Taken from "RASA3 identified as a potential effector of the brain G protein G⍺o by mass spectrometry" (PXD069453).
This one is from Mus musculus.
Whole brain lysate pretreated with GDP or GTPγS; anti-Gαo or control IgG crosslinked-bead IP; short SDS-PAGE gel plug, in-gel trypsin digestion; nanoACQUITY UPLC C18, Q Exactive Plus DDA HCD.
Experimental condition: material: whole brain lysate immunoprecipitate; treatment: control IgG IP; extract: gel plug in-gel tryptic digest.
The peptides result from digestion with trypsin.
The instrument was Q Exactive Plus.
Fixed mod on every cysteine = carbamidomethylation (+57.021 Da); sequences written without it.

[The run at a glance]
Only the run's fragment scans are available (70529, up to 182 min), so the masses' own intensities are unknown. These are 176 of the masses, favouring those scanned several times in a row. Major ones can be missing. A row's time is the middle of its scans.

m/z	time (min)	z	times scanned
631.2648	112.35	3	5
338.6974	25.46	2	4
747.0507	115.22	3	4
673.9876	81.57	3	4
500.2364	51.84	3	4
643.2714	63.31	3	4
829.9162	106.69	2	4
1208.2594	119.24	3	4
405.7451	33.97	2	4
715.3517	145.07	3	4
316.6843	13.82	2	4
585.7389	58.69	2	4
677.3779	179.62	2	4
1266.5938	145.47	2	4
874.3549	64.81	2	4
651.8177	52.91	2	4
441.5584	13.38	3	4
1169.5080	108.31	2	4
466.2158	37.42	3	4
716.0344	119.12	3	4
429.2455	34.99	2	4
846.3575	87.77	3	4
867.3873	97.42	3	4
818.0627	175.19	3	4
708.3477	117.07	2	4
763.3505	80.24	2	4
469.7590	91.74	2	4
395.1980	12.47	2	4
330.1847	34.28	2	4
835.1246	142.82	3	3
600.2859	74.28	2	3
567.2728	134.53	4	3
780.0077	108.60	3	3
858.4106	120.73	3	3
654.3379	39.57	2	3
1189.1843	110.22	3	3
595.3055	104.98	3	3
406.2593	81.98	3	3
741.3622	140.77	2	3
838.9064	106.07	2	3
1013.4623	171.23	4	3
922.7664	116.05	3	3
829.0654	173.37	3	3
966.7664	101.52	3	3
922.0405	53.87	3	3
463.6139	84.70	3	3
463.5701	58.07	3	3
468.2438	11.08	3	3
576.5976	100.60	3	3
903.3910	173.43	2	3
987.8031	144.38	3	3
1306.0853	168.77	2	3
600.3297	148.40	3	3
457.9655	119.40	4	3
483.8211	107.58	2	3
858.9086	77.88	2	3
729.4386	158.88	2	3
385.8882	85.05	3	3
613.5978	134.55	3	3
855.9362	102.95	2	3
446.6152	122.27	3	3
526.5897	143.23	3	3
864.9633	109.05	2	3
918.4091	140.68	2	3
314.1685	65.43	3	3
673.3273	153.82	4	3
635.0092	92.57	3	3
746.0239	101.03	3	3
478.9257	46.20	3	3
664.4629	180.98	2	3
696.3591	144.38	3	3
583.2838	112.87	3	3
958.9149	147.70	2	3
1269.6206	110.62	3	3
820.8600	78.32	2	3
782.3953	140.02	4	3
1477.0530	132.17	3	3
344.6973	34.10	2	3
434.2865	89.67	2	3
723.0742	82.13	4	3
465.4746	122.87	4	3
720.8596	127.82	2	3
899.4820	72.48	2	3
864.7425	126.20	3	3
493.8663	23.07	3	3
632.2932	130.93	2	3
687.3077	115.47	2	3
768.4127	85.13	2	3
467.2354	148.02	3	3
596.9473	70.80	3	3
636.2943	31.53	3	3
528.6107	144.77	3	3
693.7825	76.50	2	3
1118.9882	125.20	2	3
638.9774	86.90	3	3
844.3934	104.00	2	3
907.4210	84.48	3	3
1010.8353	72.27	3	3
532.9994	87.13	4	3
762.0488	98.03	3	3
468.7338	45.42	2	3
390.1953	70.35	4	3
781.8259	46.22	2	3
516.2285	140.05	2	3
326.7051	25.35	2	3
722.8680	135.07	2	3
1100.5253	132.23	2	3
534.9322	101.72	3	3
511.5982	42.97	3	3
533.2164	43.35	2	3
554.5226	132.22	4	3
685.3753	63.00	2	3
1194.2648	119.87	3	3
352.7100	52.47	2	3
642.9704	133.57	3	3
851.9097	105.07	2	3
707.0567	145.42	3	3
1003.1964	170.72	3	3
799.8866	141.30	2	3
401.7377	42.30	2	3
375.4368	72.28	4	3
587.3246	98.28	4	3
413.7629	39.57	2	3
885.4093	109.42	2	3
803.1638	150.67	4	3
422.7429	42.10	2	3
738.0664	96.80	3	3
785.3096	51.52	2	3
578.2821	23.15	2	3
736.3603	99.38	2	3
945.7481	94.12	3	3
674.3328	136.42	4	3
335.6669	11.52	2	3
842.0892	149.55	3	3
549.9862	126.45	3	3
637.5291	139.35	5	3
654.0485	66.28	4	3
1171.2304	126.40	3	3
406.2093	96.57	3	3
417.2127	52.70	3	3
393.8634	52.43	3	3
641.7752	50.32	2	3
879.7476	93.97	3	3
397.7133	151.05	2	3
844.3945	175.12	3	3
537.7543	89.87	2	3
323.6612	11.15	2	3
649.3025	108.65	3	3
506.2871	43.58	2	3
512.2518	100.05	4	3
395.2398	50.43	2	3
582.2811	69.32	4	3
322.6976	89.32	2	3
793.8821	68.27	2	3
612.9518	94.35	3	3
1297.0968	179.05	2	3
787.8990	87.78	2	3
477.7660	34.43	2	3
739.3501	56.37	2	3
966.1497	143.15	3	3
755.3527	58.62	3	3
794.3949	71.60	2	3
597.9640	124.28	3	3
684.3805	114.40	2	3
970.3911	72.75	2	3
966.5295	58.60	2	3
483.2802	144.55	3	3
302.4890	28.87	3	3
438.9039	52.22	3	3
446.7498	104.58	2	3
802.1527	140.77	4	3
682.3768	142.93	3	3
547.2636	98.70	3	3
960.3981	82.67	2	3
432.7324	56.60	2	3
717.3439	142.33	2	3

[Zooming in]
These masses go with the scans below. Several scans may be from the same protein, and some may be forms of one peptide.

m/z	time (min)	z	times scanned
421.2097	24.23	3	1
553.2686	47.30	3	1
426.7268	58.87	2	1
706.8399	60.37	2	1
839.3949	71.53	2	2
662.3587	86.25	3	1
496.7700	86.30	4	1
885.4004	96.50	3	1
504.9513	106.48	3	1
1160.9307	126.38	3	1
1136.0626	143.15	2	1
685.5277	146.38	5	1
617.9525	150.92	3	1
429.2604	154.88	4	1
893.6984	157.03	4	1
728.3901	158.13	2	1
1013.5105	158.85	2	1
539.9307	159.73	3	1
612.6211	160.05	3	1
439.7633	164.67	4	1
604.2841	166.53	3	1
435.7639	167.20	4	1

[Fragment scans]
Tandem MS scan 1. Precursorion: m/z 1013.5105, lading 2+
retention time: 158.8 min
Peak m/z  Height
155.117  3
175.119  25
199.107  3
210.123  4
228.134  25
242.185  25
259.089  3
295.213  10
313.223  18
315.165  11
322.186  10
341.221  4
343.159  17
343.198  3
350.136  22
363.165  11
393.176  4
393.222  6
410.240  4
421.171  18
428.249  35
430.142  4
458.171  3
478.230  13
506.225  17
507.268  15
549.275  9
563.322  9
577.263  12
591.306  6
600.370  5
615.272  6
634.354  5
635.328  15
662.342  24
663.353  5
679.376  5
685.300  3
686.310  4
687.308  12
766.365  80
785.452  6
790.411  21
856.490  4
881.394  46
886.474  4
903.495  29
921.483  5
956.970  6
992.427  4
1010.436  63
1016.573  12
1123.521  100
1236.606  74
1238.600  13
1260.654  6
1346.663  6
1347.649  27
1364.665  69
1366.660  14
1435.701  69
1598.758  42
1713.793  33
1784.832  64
Peptide: IKADYAQLLEDMQNAFR (secure, 99%)
Protein: V-type proton ATPase catalytic subunit A (Atp6v1a, P50516)
Peaks accounted for:
1123.521  y9
766.365  y6
1236.606  y10
1435.701  y12
1364.665  y11
1784.832  y15
1010.436  y8
881.394  y7
1598.758  y13
428.249  b4
1713.793  y14
903.495  b8
1347.649  y11-NH3
242.185  b2
175.119  y1
662.342  b6
350.136  int ADY
790.411  b7
313.223  b3
421.171  int ADYA
507.268  y4
635.328  y5
478.230  int KADY
1016.573  b9
363.165  int YAQ
315.165  int KAD
295.213  b3-H2O
322.186  y2
563.322  a5
1260.654  b11
956.970  y16 2+
591.306  b5
1346.663  y11-H2O
393.222  y3
634.354  a6
992.427  y8-H2O
410.240  b4-H2O
886.474  b8-NH3

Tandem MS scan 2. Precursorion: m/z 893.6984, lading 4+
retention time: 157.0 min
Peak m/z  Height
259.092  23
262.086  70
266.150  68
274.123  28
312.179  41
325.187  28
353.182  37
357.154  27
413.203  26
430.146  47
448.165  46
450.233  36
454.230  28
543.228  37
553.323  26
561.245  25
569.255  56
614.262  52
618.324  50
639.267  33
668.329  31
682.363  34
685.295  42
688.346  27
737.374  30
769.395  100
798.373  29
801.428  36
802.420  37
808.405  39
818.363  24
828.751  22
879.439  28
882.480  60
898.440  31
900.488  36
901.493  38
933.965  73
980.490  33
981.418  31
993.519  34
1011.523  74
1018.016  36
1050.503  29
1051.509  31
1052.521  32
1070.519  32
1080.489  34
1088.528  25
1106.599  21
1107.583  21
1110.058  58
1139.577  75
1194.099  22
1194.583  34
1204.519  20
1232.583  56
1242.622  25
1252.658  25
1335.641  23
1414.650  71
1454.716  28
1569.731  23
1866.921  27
Peptide: TAPLNEDVFTPPAPSPAPSLDSDIQELSEQIHR (probable, 90%)
Protein: Period circadian protein homolog 1 (Per1, O35973)
Peaks accounted for:
769.395  y6
1139.577  y9
1011.523  y8
933.965  y16 2+
266.150  int PPA
882.480  y7
1110.058  y20 2+
569.255  int PLNED
618.324  y10-NH3 2+
312.179  y2
353.182  int PAPS
450.233  int PPAPS
1018.016  y18 2+
682.363  y5
993.519  y8-H2O
1070.519  b10-H2O
1052.521  y19-H2O 2+
668.329  int PLNEDV
325.187  int PLN
1454.716  y12
454.230  int PLNE
1866.921  y16
413.203  int PSLD
553.323  y4
1252.658  y10
1088.528  b10
1242.622  y23 2+
828.751  y23 3+
1194.099  y22 2+

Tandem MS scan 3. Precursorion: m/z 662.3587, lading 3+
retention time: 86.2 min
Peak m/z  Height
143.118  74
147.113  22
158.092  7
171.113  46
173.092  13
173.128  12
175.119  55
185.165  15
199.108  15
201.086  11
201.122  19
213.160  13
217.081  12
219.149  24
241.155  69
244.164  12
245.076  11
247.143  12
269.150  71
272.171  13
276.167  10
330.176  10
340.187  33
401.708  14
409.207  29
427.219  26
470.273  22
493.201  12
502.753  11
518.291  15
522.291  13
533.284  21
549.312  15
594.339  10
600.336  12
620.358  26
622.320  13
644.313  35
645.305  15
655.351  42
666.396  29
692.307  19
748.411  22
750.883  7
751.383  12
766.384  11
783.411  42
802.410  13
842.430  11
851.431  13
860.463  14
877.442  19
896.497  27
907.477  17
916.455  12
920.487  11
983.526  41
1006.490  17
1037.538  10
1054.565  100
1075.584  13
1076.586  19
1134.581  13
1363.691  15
Peptide: AVLSLHTQKEEQAFLNR as its M+1 isotope (secure, 99%)
Protein: Period circadian protein homolog 1 (Per1, O35973)
Peaks accounted for:
143.118  a2
175.119  y1
171.113  b2
783.411  b14-NH3 2+
620.358  y5
748.411  y6
877.442  y7
1006.490  y8
907.477  y15 2+
1363.691  y11
549.312  y4
1134.581  y9
751.383  y12 2+ isotope
842.430  y14-NH3 2+
158.092  y1-NH3
750.883  y12 2+

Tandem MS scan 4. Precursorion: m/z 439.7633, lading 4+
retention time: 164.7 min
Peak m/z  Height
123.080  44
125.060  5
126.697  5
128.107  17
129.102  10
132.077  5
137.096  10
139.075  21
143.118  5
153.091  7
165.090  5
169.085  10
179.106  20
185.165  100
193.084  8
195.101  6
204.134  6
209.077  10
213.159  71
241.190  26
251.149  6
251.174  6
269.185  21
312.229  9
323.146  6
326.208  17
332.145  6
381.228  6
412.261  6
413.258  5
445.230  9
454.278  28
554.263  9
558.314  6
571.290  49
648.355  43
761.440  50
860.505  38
Peptide: [Acetyl]-LLGNMIVIVLGHHLGK (favoured, 80%); else another sequence or form (outside chance, 20%)
Protein: Hemoglobin subunit beta-1 (Hbb-b1, P02088) (or a close relative), if the peptide is right
Peaks accounted for:
185.165  int IV-CO
213.159  int IV
761.440  y7
571.290  b5
648.355  y6
860.505  y8
454.278  y4
241.190  a2
269.185  b2
326.208  b3
128.107  a1
129.102  y1-H2O
554.263  b5-NH3
312.229  int VIV
445.230  int LGHH
204.134  y2
251.149  int HL
251.174  b2-H2O
381.228  y7 2+
332.145  int GHH

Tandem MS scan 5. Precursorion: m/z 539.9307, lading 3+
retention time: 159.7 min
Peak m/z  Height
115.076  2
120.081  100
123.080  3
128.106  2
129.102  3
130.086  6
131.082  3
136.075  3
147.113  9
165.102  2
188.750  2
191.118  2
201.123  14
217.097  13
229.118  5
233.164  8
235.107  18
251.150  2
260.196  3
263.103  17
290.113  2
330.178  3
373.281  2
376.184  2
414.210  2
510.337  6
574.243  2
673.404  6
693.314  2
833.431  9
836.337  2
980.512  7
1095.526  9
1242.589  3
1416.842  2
Peptide: FDLFDFCYHLLK (secure, 99%)
Protein: Cytoplasmic FMR1-interacting protein 2 (Cyfip2, Q5SQX6)
Peaks accounted for:
120.081  imm. F
235.107  a2
263.103  b2
201.123  int DL-CO
1095.526  y8
147.113  y1
833.431  y6
980.512  y7
673.404  y5
130.086  y1-NH3
510.337  y4
229.118  int DL
136.075  imm. Y
129.102  y1-H2O
260.196  y2
1242.589  y9
376.184  b3
251.150  int HL
574.243  int CYHL
414.210  int YHL
373.281  y3

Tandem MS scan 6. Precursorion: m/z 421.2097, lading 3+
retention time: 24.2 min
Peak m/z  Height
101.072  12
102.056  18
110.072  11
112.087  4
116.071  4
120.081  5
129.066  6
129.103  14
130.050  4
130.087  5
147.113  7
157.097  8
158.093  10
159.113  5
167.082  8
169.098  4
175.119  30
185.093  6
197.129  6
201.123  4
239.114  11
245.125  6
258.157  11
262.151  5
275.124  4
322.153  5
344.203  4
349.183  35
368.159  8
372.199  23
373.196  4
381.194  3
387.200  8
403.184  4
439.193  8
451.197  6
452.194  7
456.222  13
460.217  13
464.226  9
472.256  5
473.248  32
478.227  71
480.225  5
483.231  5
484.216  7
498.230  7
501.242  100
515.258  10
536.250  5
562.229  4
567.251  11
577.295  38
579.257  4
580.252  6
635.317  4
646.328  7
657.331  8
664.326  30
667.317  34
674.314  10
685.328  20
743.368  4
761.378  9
Peptide: RASGEPSVESSR (secure, 99%)
Protein: Dihydropyrimidinase-related protein 2 (Dpysl2, A0AAQ4VMY7)
Peaks accounted for:
501.242  b5
478.227  y4
577.295  y5
349.183  y3
667.317  b7-H2O
473.248  a5
175.119  y1
664.326  y6
372.199  b4
685.328  b7
102.056  imm. E
460.217  y4-H2O
158.093  b3 2+
761.378  y7
167.082  int PS-H2O
657.331  a7
157.097  int PS-CO
484.216  b5-NH3
185.093  int PS
245.125  y2-NH3
483.231  b5-H2O
262.151  y2
112.087  imm. R-NH3
403.184  int SVES
743.368  y7-H2O
344.203  a4
381.194  y7 2+
Probably mixed in: THEAQIQEM[Oxidation]R (3+), giving b2 239.114, y2 322.153, b3 368.159, b4 439.193, y3 451.197, b5 567.251, y4 579.257

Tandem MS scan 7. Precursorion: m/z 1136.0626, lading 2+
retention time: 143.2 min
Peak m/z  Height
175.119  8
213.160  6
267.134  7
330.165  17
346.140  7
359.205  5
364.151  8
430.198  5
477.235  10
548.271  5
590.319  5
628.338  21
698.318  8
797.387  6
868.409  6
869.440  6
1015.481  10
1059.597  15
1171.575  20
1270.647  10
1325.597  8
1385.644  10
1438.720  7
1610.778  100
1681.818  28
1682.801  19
Peptide: FSELLAPQDVGVFYGSTTPSR (secure, 99%)
Protein: Period circadian protein homolog 1 (Per1, O35973)
Peaks accounted for:
1610.778  y15
1681.818  y16
1171.575  y11
330.165  int SEL
1015.481  y9
1270.647  y12
477.235  b4
175.119  y1
364.151  b3
346.140  b3-H2O
868.409  y8
869.440  b8-NH3
797.387  y15-NH3 2+
359.205  y3
590.319  b5

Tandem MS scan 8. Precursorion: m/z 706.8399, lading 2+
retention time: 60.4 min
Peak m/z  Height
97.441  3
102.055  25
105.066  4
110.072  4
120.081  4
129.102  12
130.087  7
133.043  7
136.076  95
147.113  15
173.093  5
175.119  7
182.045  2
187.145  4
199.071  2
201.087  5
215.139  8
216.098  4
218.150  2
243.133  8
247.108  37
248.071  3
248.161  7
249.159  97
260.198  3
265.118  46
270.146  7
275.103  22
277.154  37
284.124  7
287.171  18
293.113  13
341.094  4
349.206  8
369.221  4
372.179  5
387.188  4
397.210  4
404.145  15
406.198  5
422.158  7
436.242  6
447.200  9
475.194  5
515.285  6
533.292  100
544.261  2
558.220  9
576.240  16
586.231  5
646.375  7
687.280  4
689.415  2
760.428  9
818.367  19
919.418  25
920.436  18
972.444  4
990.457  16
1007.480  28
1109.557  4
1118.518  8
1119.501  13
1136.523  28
Peptide: YLESCNIPSTTK (secure, 99%)
Protein: Period circadian protein homolog 1 (Per1, O35973)
Peaks accounted for:
533.292  y5
249.159  a2
136.076  imm. Y
277.154  b2
1136.523  y10
1007.480  y9
102.055  imm. E
920.436  y8
990.457  y9-NH3
147.113  y1
1119.501  y10-NH3
129.102  y1-H2O
760.428  y7
349.206  y3
243.133  int LE
1118.518  y10-H2O
215.139  int LE-CO
133.043  imm. C(cam)
248.161  y2
130.087  y1-NH3
646.375  y6
436.242  y4
515.285  y5-H2O
406.198  b3
475.194  int SCNI
387.188  int PSTT
248.071  int SC

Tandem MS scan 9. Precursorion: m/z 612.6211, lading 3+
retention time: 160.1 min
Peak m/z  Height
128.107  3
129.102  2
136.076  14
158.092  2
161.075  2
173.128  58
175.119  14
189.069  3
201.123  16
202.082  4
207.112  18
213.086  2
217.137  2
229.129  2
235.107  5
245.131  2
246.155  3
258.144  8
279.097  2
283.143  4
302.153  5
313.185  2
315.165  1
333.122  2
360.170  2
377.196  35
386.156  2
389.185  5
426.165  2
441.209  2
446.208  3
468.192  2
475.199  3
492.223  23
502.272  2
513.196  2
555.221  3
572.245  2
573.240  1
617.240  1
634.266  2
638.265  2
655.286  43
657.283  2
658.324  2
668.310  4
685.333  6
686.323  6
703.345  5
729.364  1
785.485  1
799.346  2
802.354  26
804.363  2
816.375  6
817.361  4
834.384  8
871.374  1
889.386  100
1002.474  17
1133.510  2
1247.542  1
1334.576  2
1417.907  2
Peptide: TVGMLSNMISFYDMAR (secure, 99%)
Protein: V-type proton ATPase catalytic subunit A (Atp6v1a, P50516)
Peaks accounted for:
889.386  y7
173.128  a2
655.286  y5
377.196  y3
802.354  y6
492.223  y4
207.112  int SF-CO
1002.474  y8
201.123  b2
175.119  y1
136.076  imm. Y
258.144  b3
834.384  b8
686.323  b7-NH3
685.333  b7-H2O
816.375  b8-H2O
235.107  int SF
302.153  int GML
703.345  b7
389.185  b4
202.082  int SN
817.361  b8-NH3
189.069  int GM
446.208  int MLSN
475.199  y4-NH3
246.155  y2
426.165  int FYD
158.092  y1-NH3
217.137  int ML-CO
360.170  y3-NH3
1334.576  y11
229.129  y2-NH3
502.272  b5
638.265  y5-NH3
161.075  int GM-CO
333.122  int SNM
279.097  int YD
1133.510  y9
513.196  int SFYD
245.131  int ML
1247.542  y10
871.374  y7-H2O
315.165  int LSN

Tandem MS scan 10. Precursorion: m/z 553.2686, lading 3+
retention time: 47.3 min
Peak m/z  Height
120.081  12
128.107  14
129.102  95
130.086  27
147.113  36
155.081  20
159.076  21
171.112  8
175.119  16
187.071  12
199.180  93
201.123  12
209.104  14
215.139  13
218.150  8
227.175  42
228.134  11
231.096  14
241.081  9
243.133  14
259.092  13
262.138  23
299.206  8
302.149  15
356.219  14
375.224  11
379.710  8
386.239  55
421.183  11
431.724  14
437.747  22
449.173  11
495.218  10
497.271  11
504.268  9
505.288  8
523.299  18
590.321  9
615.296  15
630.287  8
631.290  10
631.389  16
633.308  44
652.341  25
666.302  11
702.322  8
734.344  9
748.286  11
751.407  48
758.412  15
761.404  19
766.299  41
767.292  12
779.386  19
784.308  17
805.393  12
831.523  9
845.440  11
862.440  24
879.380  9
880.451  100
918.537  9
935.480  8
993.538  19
Peptide: EEAHTTDLKEEIDK (secure, 99%)
Protein: Cortactin-binding protein 2 (Cttnbp2, B9EJA2)
Peaks accounted for:
129.102  y1-H2O
633.308  y5
766.299  b7-H2O
147.113  y1
130.086  y1-NH3
262.138  y2
437.747  y7 2+
761.404  y6
784.308  b7
615.296  y5-H2O
231.096  a2
259.092  b2
449.173  b4-H2O
375.224  y3
241.081  b2-H2O
504.268  y4
879.380  b8-H2O

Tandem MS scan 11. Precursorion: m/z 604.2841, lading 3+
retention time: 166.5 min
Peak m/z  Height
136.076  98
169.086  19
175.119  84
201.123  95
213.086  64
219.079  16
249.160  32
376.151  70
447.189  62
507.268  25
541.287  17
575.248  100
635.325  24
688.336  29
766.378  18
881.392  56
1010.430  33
Compared with scan 1, this peptide measures about 215.18 Da lighter. Recurring here: that scan's y1, y4, y5, y6, y7 and y8. Moved by the same mass: that scan's b7 to 575.248 (b5 here).
Peptide: [Delta:H(2)C(2)]-ADYAQLLEDMQNAFR (probable, 90%)
Protein: V-type proton ATPase catalytic subunit A (Atp6v1a, P50516)
Peaks accounted for:
575.248  b5
136.076  imm. Y
175.119  y1
376.151  b3
213.086  b2
447.189  b4
881.392  y7
1010.430  y8
688.336  b6
507.268  y4
635.325  y5
766.378  y6

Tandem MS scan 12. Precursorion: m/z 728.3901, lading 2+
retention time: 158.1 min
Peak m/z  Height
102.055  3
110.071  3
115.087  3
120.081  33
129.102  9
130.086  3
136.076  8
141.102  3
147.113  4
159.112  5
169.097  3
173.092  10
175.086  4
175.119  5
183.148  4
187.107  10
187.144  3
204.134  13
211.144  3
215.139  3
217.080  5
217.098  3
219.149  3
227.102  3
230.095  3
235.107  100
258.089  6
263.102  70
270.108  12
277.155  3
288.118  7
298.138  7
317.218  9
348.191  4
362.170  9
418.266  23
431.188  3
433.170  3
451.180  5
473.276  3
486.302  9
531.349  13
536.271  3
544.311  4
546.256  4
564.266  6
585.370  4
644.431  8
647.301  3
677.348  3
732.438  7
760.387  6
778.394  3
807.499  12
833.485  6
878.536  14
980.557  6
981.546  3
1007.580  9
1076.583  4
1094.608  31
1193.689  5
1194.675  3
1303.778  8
Peptide: DFVSEAYLITLGK (uncertain, 50%); else DFVSEAYLLTLGK (uncertain, 50%)
These differ only by I and L, which have the same mass.
Protein: Cytoplasmic FMR1-interacting protein 2 (Cyfip2, Q5SQX6) (or a close relative)
Peaks accounted for (best match):
235.107  a2
263.102  b2
120.081  imm. F
1094.608  y10
418.266  y4
878.536  y8
531.349  y5
204.134  y2
807.499  y7
270.108  int SEA-H2O
187.107  y2-NH3
129.102  y1-H2O
317.218  y3
362.170  b3
1007.580  y9
644.431  y6
136.076  imm. Y
288.118  int SEA
451.180  int SEAY
217.080  int SE
147.113  y1
348.191  int AYL
130.086  y1-NH3
187.144  int IT-CO
102.055  imm. E
277.155  int YL
431.188  b4-H2O
215.139  int IT
Probably mixed in: VSPGDPEAKPLIFTFVPTLR (3+), giving y1 175.119, y4 486.302, y5 585.370, y6 732.438, y7 833.485, y8 980.557, y11 1303.778

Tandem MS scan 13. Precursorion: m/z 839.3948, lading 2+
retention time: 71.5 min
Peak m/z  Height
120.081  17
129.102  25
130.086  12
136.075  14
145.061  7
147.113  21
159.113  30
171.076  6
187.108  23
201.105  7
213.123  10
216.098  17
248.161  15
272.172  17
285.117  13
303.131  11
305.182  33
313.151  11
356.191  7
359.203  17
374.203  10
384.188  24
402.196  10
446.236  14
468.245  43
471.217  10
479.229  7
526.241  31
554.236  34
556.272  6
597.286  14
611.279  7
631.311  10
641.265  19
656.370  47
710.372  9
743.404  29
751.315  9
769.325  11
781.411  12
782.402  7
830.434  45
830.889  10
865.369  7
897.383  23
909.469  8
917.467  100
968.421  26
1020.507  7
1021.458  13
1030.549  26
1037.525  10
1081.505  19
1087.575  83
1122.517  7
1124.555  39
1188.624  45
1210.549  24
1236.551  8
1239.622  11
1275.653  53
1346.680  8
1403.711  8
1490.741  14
Peptide: [Gln->pyro-Glu]-QGTFHSQQALEYGTK (secure, 99%)
Protein: Succinate--CoA ligase [ADP/GDP-forming] subunit alpha, mitochondrial (Suclg1, Q9WUM5)
Peaks accounted for:
468.245  y4
1124.555  y10
554.236  b5
305.182  y3
526.241  a5
968.421  b9
129.102  y1-H2O
1210.549  b11
897.383  b8
147.113  y1
1081.505  b10
641.265  b6
120.081  imm. F
248.161  y2
136.075  imm. Y
597.286  y5
446.236  y8-H2O 2+
130.086  y1-NH3
781.411  y7
769.325  b7
631.311  y11 2+
1037.525  y9
830.889  parent-NH3 2+
751.315  b7-H2O
710.372  y6
909.469  y8
1020.507  y9-NH3
Probably mixed in: VLPMNTGVEAGETACK (2+), giving y4 479.229, y8 865.369, y10 1021.458, y12 1236.551

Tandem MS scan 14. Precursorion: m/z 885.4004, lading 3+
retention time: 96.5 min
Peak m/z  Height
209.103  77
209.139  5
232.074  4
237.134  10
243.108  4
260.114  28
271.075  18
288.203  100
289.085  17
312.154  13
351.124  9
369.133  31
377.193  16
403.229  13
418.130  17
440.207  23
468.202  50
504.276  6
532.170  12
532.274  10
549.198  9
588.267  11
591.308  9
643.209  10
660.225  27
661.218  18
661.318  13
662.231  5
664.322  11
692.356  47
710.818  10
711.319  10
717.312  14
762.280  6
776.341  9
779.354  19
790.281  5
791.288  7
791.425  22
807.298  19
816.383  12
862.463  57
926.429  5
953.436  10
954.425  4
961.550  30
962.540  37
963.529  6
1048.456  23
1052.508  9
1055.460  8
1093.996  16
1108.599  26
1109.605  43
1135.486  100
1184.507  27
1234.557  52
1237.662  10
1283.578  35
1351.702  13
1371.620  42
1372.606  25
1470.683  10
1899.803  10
Peptide: HACVPVDFEEVHVSSNADEEDIR (secure, 99%)
Protein: Isocitrate dehydrogenase [NAD] subunit gamma 1, mitochondrial (Idh3g, P70404)
Peaks accounted for:
288.203  y2
1135.486  y10
209.103  b2
1234.557  y11
468.202  b4
1371.620  y12
1283.578  b11
369.133  b3
1184.507  b10
440.207  a4
1048.456  y9
779.354  b7
1093.996  y19 2+
717.312  int PVDFEE
661.318  y5
312.154  int PVD
403.229  y3
588.267  int PVDFE
664.322  b6
711.319  b12 2+ isotope
237.134  int VH
1470.683  y13
532.274  y4
710.818  b12 2+
351.124  b3-H2O
776.341  y6
1055.460  b9
926.429  b8
209.139  int VH-CO
232.074  int AC

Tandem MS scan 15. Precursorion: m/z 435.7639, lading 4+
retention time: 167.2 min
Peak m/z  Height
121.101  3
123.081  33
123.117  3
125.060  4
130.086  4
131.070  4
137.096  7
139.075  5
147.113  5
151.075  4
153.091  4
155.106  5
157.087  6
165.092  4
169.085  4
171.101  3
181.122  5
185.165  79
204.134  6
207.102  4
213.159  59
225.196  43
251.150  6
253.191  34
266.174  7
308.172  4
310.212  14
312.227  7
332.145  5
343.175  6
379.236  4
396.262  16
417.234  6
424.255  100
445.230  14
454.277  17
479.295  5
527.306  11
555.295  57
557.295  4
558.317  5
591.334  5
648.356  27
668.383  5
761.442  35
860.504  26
Peptide: [Delta:H(2)C(2)]-LLGNMIVIVLGHHLGK (probable, 90%)
Protein: Hemoglobin subunit beta-1 (Hbb-b1, P02088) (or a close relative)
Peaks accounted for:
424.255  b4
185.165  int IV-CO
213.159  int IV
555.295  b5
225.196  a2
761.442  y7
253.191  b2
648.356  y6
860.504  y8
454.277  y4
396.262  a4
445.230  int LGHH
310.212  b3
312.227  int VIV
251.150  int HL
204.134  y2
591.334  y5
147.113  y1
332.145  int GHH
668.383  b6
130.086  y1-NH3
308.172  int LGH

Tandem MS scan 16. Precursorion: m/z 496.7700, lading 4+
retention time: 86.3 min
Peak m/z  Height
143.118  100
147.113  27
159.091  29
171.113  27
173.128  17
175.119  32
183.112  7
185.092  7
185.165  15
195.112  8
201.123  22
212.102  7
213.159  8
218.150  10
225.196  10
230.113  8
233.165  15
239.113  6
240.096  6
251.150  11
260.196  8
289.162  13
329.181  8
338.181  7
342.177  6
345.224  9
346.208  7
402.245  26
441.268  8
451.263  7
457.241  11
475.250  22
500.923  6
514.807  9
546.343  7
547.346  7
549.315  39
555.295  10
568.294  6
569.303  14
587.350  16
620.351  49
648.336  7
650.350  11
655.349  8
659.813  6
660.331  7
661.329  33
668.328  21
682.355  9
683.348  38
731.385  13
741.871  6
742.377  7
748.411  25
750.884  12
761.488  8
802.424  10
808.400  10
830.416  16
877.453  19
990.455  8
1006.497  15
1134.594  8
Peptide: AVLSLHTQKEEQAFLNR (secure, 99%)
Protein: Period circadian protein homolog 1 (Per1, O35973)
Peaks accounted for:
143.118  a2
620.351  y5
549.315  y4
175.119  y1
171.113  b2
402.245  y3
748.411  y6
201.123  int LS
877.453  y7
173.128  int LS-CO
185.165  int VL-CO
1006.497  y8
289.162  y2
731.385  y6-NH3
750.884  y12 2+
251.150  int LH
682.355  y11 2+
213.159  int VL
230.113  int TQ
1134.594  y9
742.377  y12-H2O 2+ isotope
212.102  int TQ-H2O
338.181  int SLH
183.112  int LS-H2O
500.923  y12 3+
239.113  int HT
741.871  y12-H2O 2+

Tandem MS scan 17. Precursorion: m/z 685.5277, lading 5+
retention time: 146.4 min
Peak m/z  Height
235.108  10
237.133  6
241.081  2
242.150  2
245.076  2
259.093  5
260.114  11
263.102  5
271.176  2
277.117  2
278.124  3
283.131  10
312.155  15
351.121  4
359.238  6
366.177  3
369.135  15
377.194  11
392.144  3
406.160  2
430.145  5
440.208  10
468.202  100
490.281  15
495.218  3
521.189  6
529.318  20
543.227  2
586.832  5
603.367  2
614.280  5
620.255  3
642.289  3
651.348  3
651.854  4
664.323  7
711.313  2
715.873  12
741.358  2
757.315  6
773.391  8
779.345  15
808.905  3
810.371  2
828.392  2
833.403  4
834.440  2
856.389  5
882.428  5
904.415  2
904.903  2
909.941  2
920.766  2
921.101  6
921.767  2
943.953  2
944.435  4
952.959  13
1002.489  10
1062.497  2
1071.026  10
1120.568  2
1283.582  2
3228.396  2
Relative to scan 14, the neutral mass is about 769.42 Da heavier. Recurring here: that scan's b3, b4, b6, b7 and b11.
Peptide: HACVPVDFEEVHVSSNADEEDIRNAIMAIR (secure, 99%)
Protein: Isocitrate dehydrogenase [NAD] subunit gamma 1, mitochondrial (Idh3g, P70404)
Peaks accounted for:
468.202  b4
529.318  y9 2+
312.155  int PVD
779.345  b7
369.135  b3
490.281  y4
952.959  y17 2+
715.873  y12 2+
1002.489  y18 2+
283.131  b5 2+
1071.026  y19 2+
235.108  int DF-CO
440.208  a4
773.391  y13 2+
664.323  b6
921.101  y24 3+ isotope
521.189  int DFEE
237.133  y4-NH3 2+
359.238  y3
263.102  int DF
259.093  int EE
882.428  y23 3+
586.832  y10 2+
833.403  y22 3+
351.121  b3-H2O
944.435  y17-NH3 2+
495.218  int EEVH
642.289  b11 2+
808.905  y14 2+
366.177  int EVH
392.144  int DFE
651.348  y11 2+
1283.582  b11
920.766  y24 3+
277.117  int FE
406.160  int FEE
603.367  y5
943.953  y17-H2O 2+
271.176  y2-NH3
241.081  int EE-H2O
1120.568  y20 2+
245.076  int DE
904.415  b16 2+
1062.497  y19-NH3 2+

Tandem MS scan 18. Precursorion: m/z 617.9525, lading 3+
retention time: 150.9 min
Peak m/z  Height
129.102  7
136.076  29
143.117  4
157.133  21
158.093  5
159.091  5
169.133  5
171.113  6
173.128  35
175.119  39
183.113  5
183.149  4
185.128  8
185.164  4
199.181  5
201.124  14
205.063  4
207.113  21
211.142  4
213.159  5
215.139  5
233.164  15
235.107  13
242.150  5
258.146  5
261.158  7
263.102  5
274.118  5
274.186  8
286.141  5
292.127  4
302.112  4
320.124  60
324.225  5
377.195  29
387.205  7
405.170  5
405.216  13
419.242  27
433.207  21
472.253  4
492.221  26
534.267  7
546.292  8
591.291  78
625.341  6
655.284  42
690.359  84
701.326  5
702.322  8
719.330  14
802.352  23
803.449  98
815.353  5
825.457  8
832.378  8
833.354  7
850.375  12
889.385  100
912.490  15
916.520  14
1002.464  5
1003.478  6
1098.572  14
Against scan 9, this peptide measures about 15.99 Da heavier. Recurring here: that scan's b3, y1, y3, y4, y5, y6, y7 and y8. Shifted by that mass: that scan's b7 to 719.330, b8 to 850.375.
Peptide: TVGM[Oxidation]LSNMISFYDMAR (secure, 98%)
Protein: V-type proton ATPase catalytic subunit A (Atp6v1a, P50516)
Peaks accounted for:
889.385  y7
655.284  y5
175.119  y1
173.128  a2
377.195  y3
136.076  imm. Y
492.221  y4
802.352  y6
201.124  b2
719.330  b7
850.375  b8
832.378  b8-H2O
833.354  b8-NH3
258.146  b3
1002.464  y8
158.093  y1-NH3
701.326  b7-H2O
183.113  b2-H2O
Probably mixed in: ALGLSPSEWSSILEHAR (3+), giving b2 185.128, b3 242.150, y5 625.341, y7 825.457, y8 912.490, y9 1098.572

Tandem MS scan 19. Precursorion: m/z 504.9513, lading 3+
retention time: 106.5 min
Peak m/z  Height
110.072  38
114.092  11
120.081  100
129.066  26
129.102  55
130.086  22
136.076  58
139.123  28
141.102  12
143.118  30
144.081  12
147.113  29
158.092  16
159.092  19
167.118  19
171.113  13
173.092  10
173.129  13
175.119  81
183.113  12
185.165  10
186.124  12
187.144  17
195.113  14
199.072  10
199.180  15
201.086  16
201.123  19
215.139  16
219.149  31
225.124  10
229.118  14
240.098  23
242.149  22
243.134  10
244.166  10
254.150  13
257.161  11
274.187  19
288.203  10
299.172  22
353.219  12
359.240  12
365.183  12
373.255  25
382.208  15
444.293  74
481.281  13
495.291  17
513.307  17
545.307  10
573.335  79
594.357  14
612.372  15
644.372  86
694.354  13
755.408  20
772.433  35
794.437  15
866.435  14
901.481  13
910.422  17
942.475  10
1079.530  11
Peptide: IQGLTVEQAEAVVR (secure, 99%)
Protein: Cytoplasmic dynein 1 heavy chain 1 (Dync1h1, Q9JHU4)
Peaks accounted for:
644.372  y6
175.119  y1
573.335  y5
444.293  y4
772.433  y7
373.255  y3
299.172  b3
242.149  b2
755.408  y7-NH3
274.187  y2
513.307  b5
495.291  b5-H2O
158.092  y1-NH3
612.372  b6
594.357  b6-H2O
901.481  y8
257.161  y2-NH3
225.124  b2-NH3

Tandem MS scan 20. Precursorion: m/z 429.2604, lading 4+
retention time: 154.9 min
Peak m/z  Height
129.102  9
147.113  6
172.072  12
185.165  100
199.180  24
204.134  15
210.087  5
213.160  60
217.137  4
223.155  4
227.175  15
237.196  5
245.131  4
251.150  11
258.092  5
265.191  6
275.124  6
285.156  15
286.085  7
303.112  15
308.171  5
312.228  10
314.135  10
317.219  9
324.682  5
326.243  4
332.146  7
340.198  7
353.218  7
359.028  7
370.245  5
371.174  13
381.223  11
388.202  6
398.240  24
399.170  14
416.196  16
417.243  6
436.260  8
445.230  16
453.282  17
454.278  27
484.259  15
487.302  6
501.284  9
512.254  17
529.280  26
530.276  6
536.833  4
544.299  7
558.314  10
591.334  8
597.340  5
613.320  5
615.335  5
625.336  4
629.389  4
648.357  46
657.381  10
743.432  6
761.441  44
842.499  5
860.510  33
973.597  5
Compared with scan 15, the neutral mass is about 26.01 Da lighter. Shared peaks include scan 15's y1, y2, y4, y5, y6, y7 and y8. Moved by the same mass: scan 15's b2 to 227.175, b4 to 398.240, b5 to 529.280.
Peptide: LLGNMIVIVLGHHLGK (secure, 99%)
Protein: Hemoglobin subunit beta-1 (Hbb-b1, P02088) (or a close relative)
Peaks accounted for:
648.357  y6
761.441  y7
860.510  y8
454.278  y4
529.280  b5
199.180  a2
398.240  b4
512.254  b5-NH3
445.230  int LGHH
416.196  int LGNM
227.175  b2
285.156  int LGN
204.134  y2
303.112  int GNM
381.223  y7 2+
312.228  int VIV
501.284  a5
317.219  y3
129.102  y1-H2O
591.334  y5
332.146  int GHH
487.302  y9 2+
147.113  y1
308.171  int LGH
973.597  y9
324.682  y6 2+
370.245  a4
326.243  int IVI
536.833  y10 2+
625.336  b6-NH3

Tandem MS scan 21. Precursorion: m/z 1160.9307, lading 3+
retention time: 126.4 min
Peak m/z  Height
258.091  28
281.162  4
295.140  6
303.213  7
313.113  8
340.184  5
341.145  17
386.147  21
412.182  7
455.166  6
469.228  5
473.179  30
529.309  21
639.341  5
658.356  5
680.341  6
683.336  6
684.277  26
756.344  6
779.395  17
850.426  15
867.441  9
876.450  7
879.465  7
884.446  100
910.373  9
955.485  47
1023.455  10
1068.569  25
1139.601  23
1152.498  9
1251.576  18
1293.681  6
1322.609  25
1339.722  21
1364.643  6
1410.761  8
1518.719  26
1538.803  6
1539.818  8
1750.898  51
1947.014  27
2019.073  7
Peptide: VLPCQSPNPELEVAPVPDQASLALAPEEPERK (probable, 90%)
Protein: Period circadian protein homolog 1 (Per1, O35973)
Peaks accounted for:
884.446  y7
1750.898  y16
955.485  y8
473.179  int PCQS
258.091  int PC
1947.014  y18
684.277  int PCQSPN
1068.569  y9
1139.601  y10
1339.722  y12
529.309  y4
386.147  int PCQ
341.145  int NPE
867.441  y16-NH3 2+
1410.761  y13
1539.818  y14 isotope
412.182  int PDQA
303.213  y2
1364.643  b12
1538.803  y14
658.356  y5
469.228  int PELE
340.184  int PEL

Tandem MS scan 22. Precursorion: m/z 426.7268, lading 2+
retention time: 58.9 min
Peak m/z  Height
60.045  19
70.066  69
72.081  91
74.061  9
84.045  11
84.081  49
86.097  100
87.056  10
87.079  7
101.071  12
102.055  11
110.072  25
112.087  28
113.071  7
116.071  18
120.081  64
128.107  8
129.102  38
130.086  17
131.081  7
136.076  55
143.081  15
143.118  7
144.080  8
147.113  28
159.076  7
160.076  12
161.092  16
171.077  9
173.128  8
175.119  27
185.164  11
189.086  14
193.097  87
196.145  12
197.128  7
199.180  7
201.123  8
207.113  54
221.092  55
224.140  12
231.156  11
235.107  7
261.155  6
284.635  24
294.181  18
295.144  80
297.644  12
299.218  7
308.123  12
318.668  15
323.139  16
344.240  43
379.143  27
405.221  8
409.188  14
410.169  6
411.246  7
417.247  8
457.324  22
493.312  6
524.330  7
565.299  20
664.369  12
Peptide: STVGVDFK (uncertain, 50%); else another sequence or form (uncertain, 50%)
Protein: Ras-related protein Rab-12 (Rab12, P35283), if the peptide is right
Peaks accounted for:
72.081  imm. V
120.081  imm. F
84.081  imm. K-NH3
129.102  y1-H2O
147.113  y1
565.299  y5
60.045  a1
294.181  y2
130.086  y1-NH3
161.092  a2
189.086  b2
664.369  y6
171.077  b2-H2O
74.061  imm. T

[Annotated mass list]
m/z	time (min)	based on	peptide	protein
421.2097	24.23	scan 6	RASGEPSVESSR	Dpysl2
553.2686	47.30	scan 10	EEAHTTDLKEEIDK	Cttnbp2
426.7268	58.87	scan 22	STVGVDFK (uncertain)	Rab12, if the peptide is right
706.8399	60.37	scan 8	YLESCNIPSTTK	Per1
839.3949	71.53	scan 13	[Gln->pyro-Glu]-QGTFHSQQALEYGTK	Suclg1
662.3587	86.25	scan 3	AVLSLHTQKEEQAFLNR as its M+1 isotope	Per1
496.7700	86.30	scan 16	AVLSLHTQKEEQAFLNR	Per1
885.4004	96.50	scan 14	HACVPVDFEEVHVSSNADEEDIR	Idh3g
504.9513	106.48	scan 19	IQGLTVEQAEAVVR	Dync1h1
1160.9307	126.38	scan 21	VLPCQSPNPELEVAPVPDQASLALAPEEPERK	Per1
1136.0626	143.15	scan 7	FSELLAPQDVGVFYGSTTPSR	Per1
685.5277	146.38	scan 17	HACVPVDFEEVHVSSNADEEDIRNAIMAIR	Idh3g
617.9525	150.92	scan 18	TVGM[Oxidation]LSNMISFYDMAR	Atp6v1a
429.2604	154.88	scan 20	LLGNMIVIVLGHHLGK	Hbb-b1 (or a close relative)
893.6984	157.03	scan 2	TAPLNEDVFTPPAPSPAPSLDSDIQELSEQIHR	Per1
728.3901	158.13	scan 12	DFVSEAYLITLGK (I or L uncertain)	Cyfip2 (or a close relative)
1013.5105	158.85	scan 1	IKADYAQLLEDMQNAFR	Atp6v1a
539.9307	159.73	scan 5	FDLFDFCYHLLK	Cyfip2
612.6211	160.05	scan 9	TVGMLSNMISFYDMAR	Atp6v1a
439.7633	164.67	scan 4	[Acetyl]-LLGNMIVIVLGHHLGK (uncertain)	Hbb-b1 (or a close relative), if the peptide is right
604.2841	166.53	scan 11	[Delta:H(2)C(2)]-ADYAQLLEDMQNAFR	Atp6v1a
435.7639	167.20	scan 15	[Delta:H(2)C(2)]-LLGNMIVIVLGHHLGK	Hbb-b1 (or a close relative)

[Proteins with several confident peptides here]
- Scans 1, 9, 11 and 18: 3 peptides of V-type proton ATPase catalytic subunit A (Atp6v1a, P50516). These scans cover residues 537-552 and 597-613 of its 617 residues.
- Scans 2, 3, 7, 8, 16 and 21: 5 peptides of Period circadian protein homolog 1 (Per1, O35973). These scans cover residues 254-274, 463-495, 587-618, 637-648 and 781-797 of its 1291 residues.
- Scans 5 and 12: 2 peptides of Cytoplasmic FMR1-interacting protein 2 (Cyfip2, Q5SQX6). These scans cover residues 151-163 and 1173-1184 of its 1253 residues. 1 of the peptides could also come from a close relative.
- Scans 14 and 17: 2 peptides of Isocitrate dehydrogenase [NAD] subunit gamma 1, mitochondrial (Idh3g, P70404). These scans cover residues 79-108 of its 393 residues.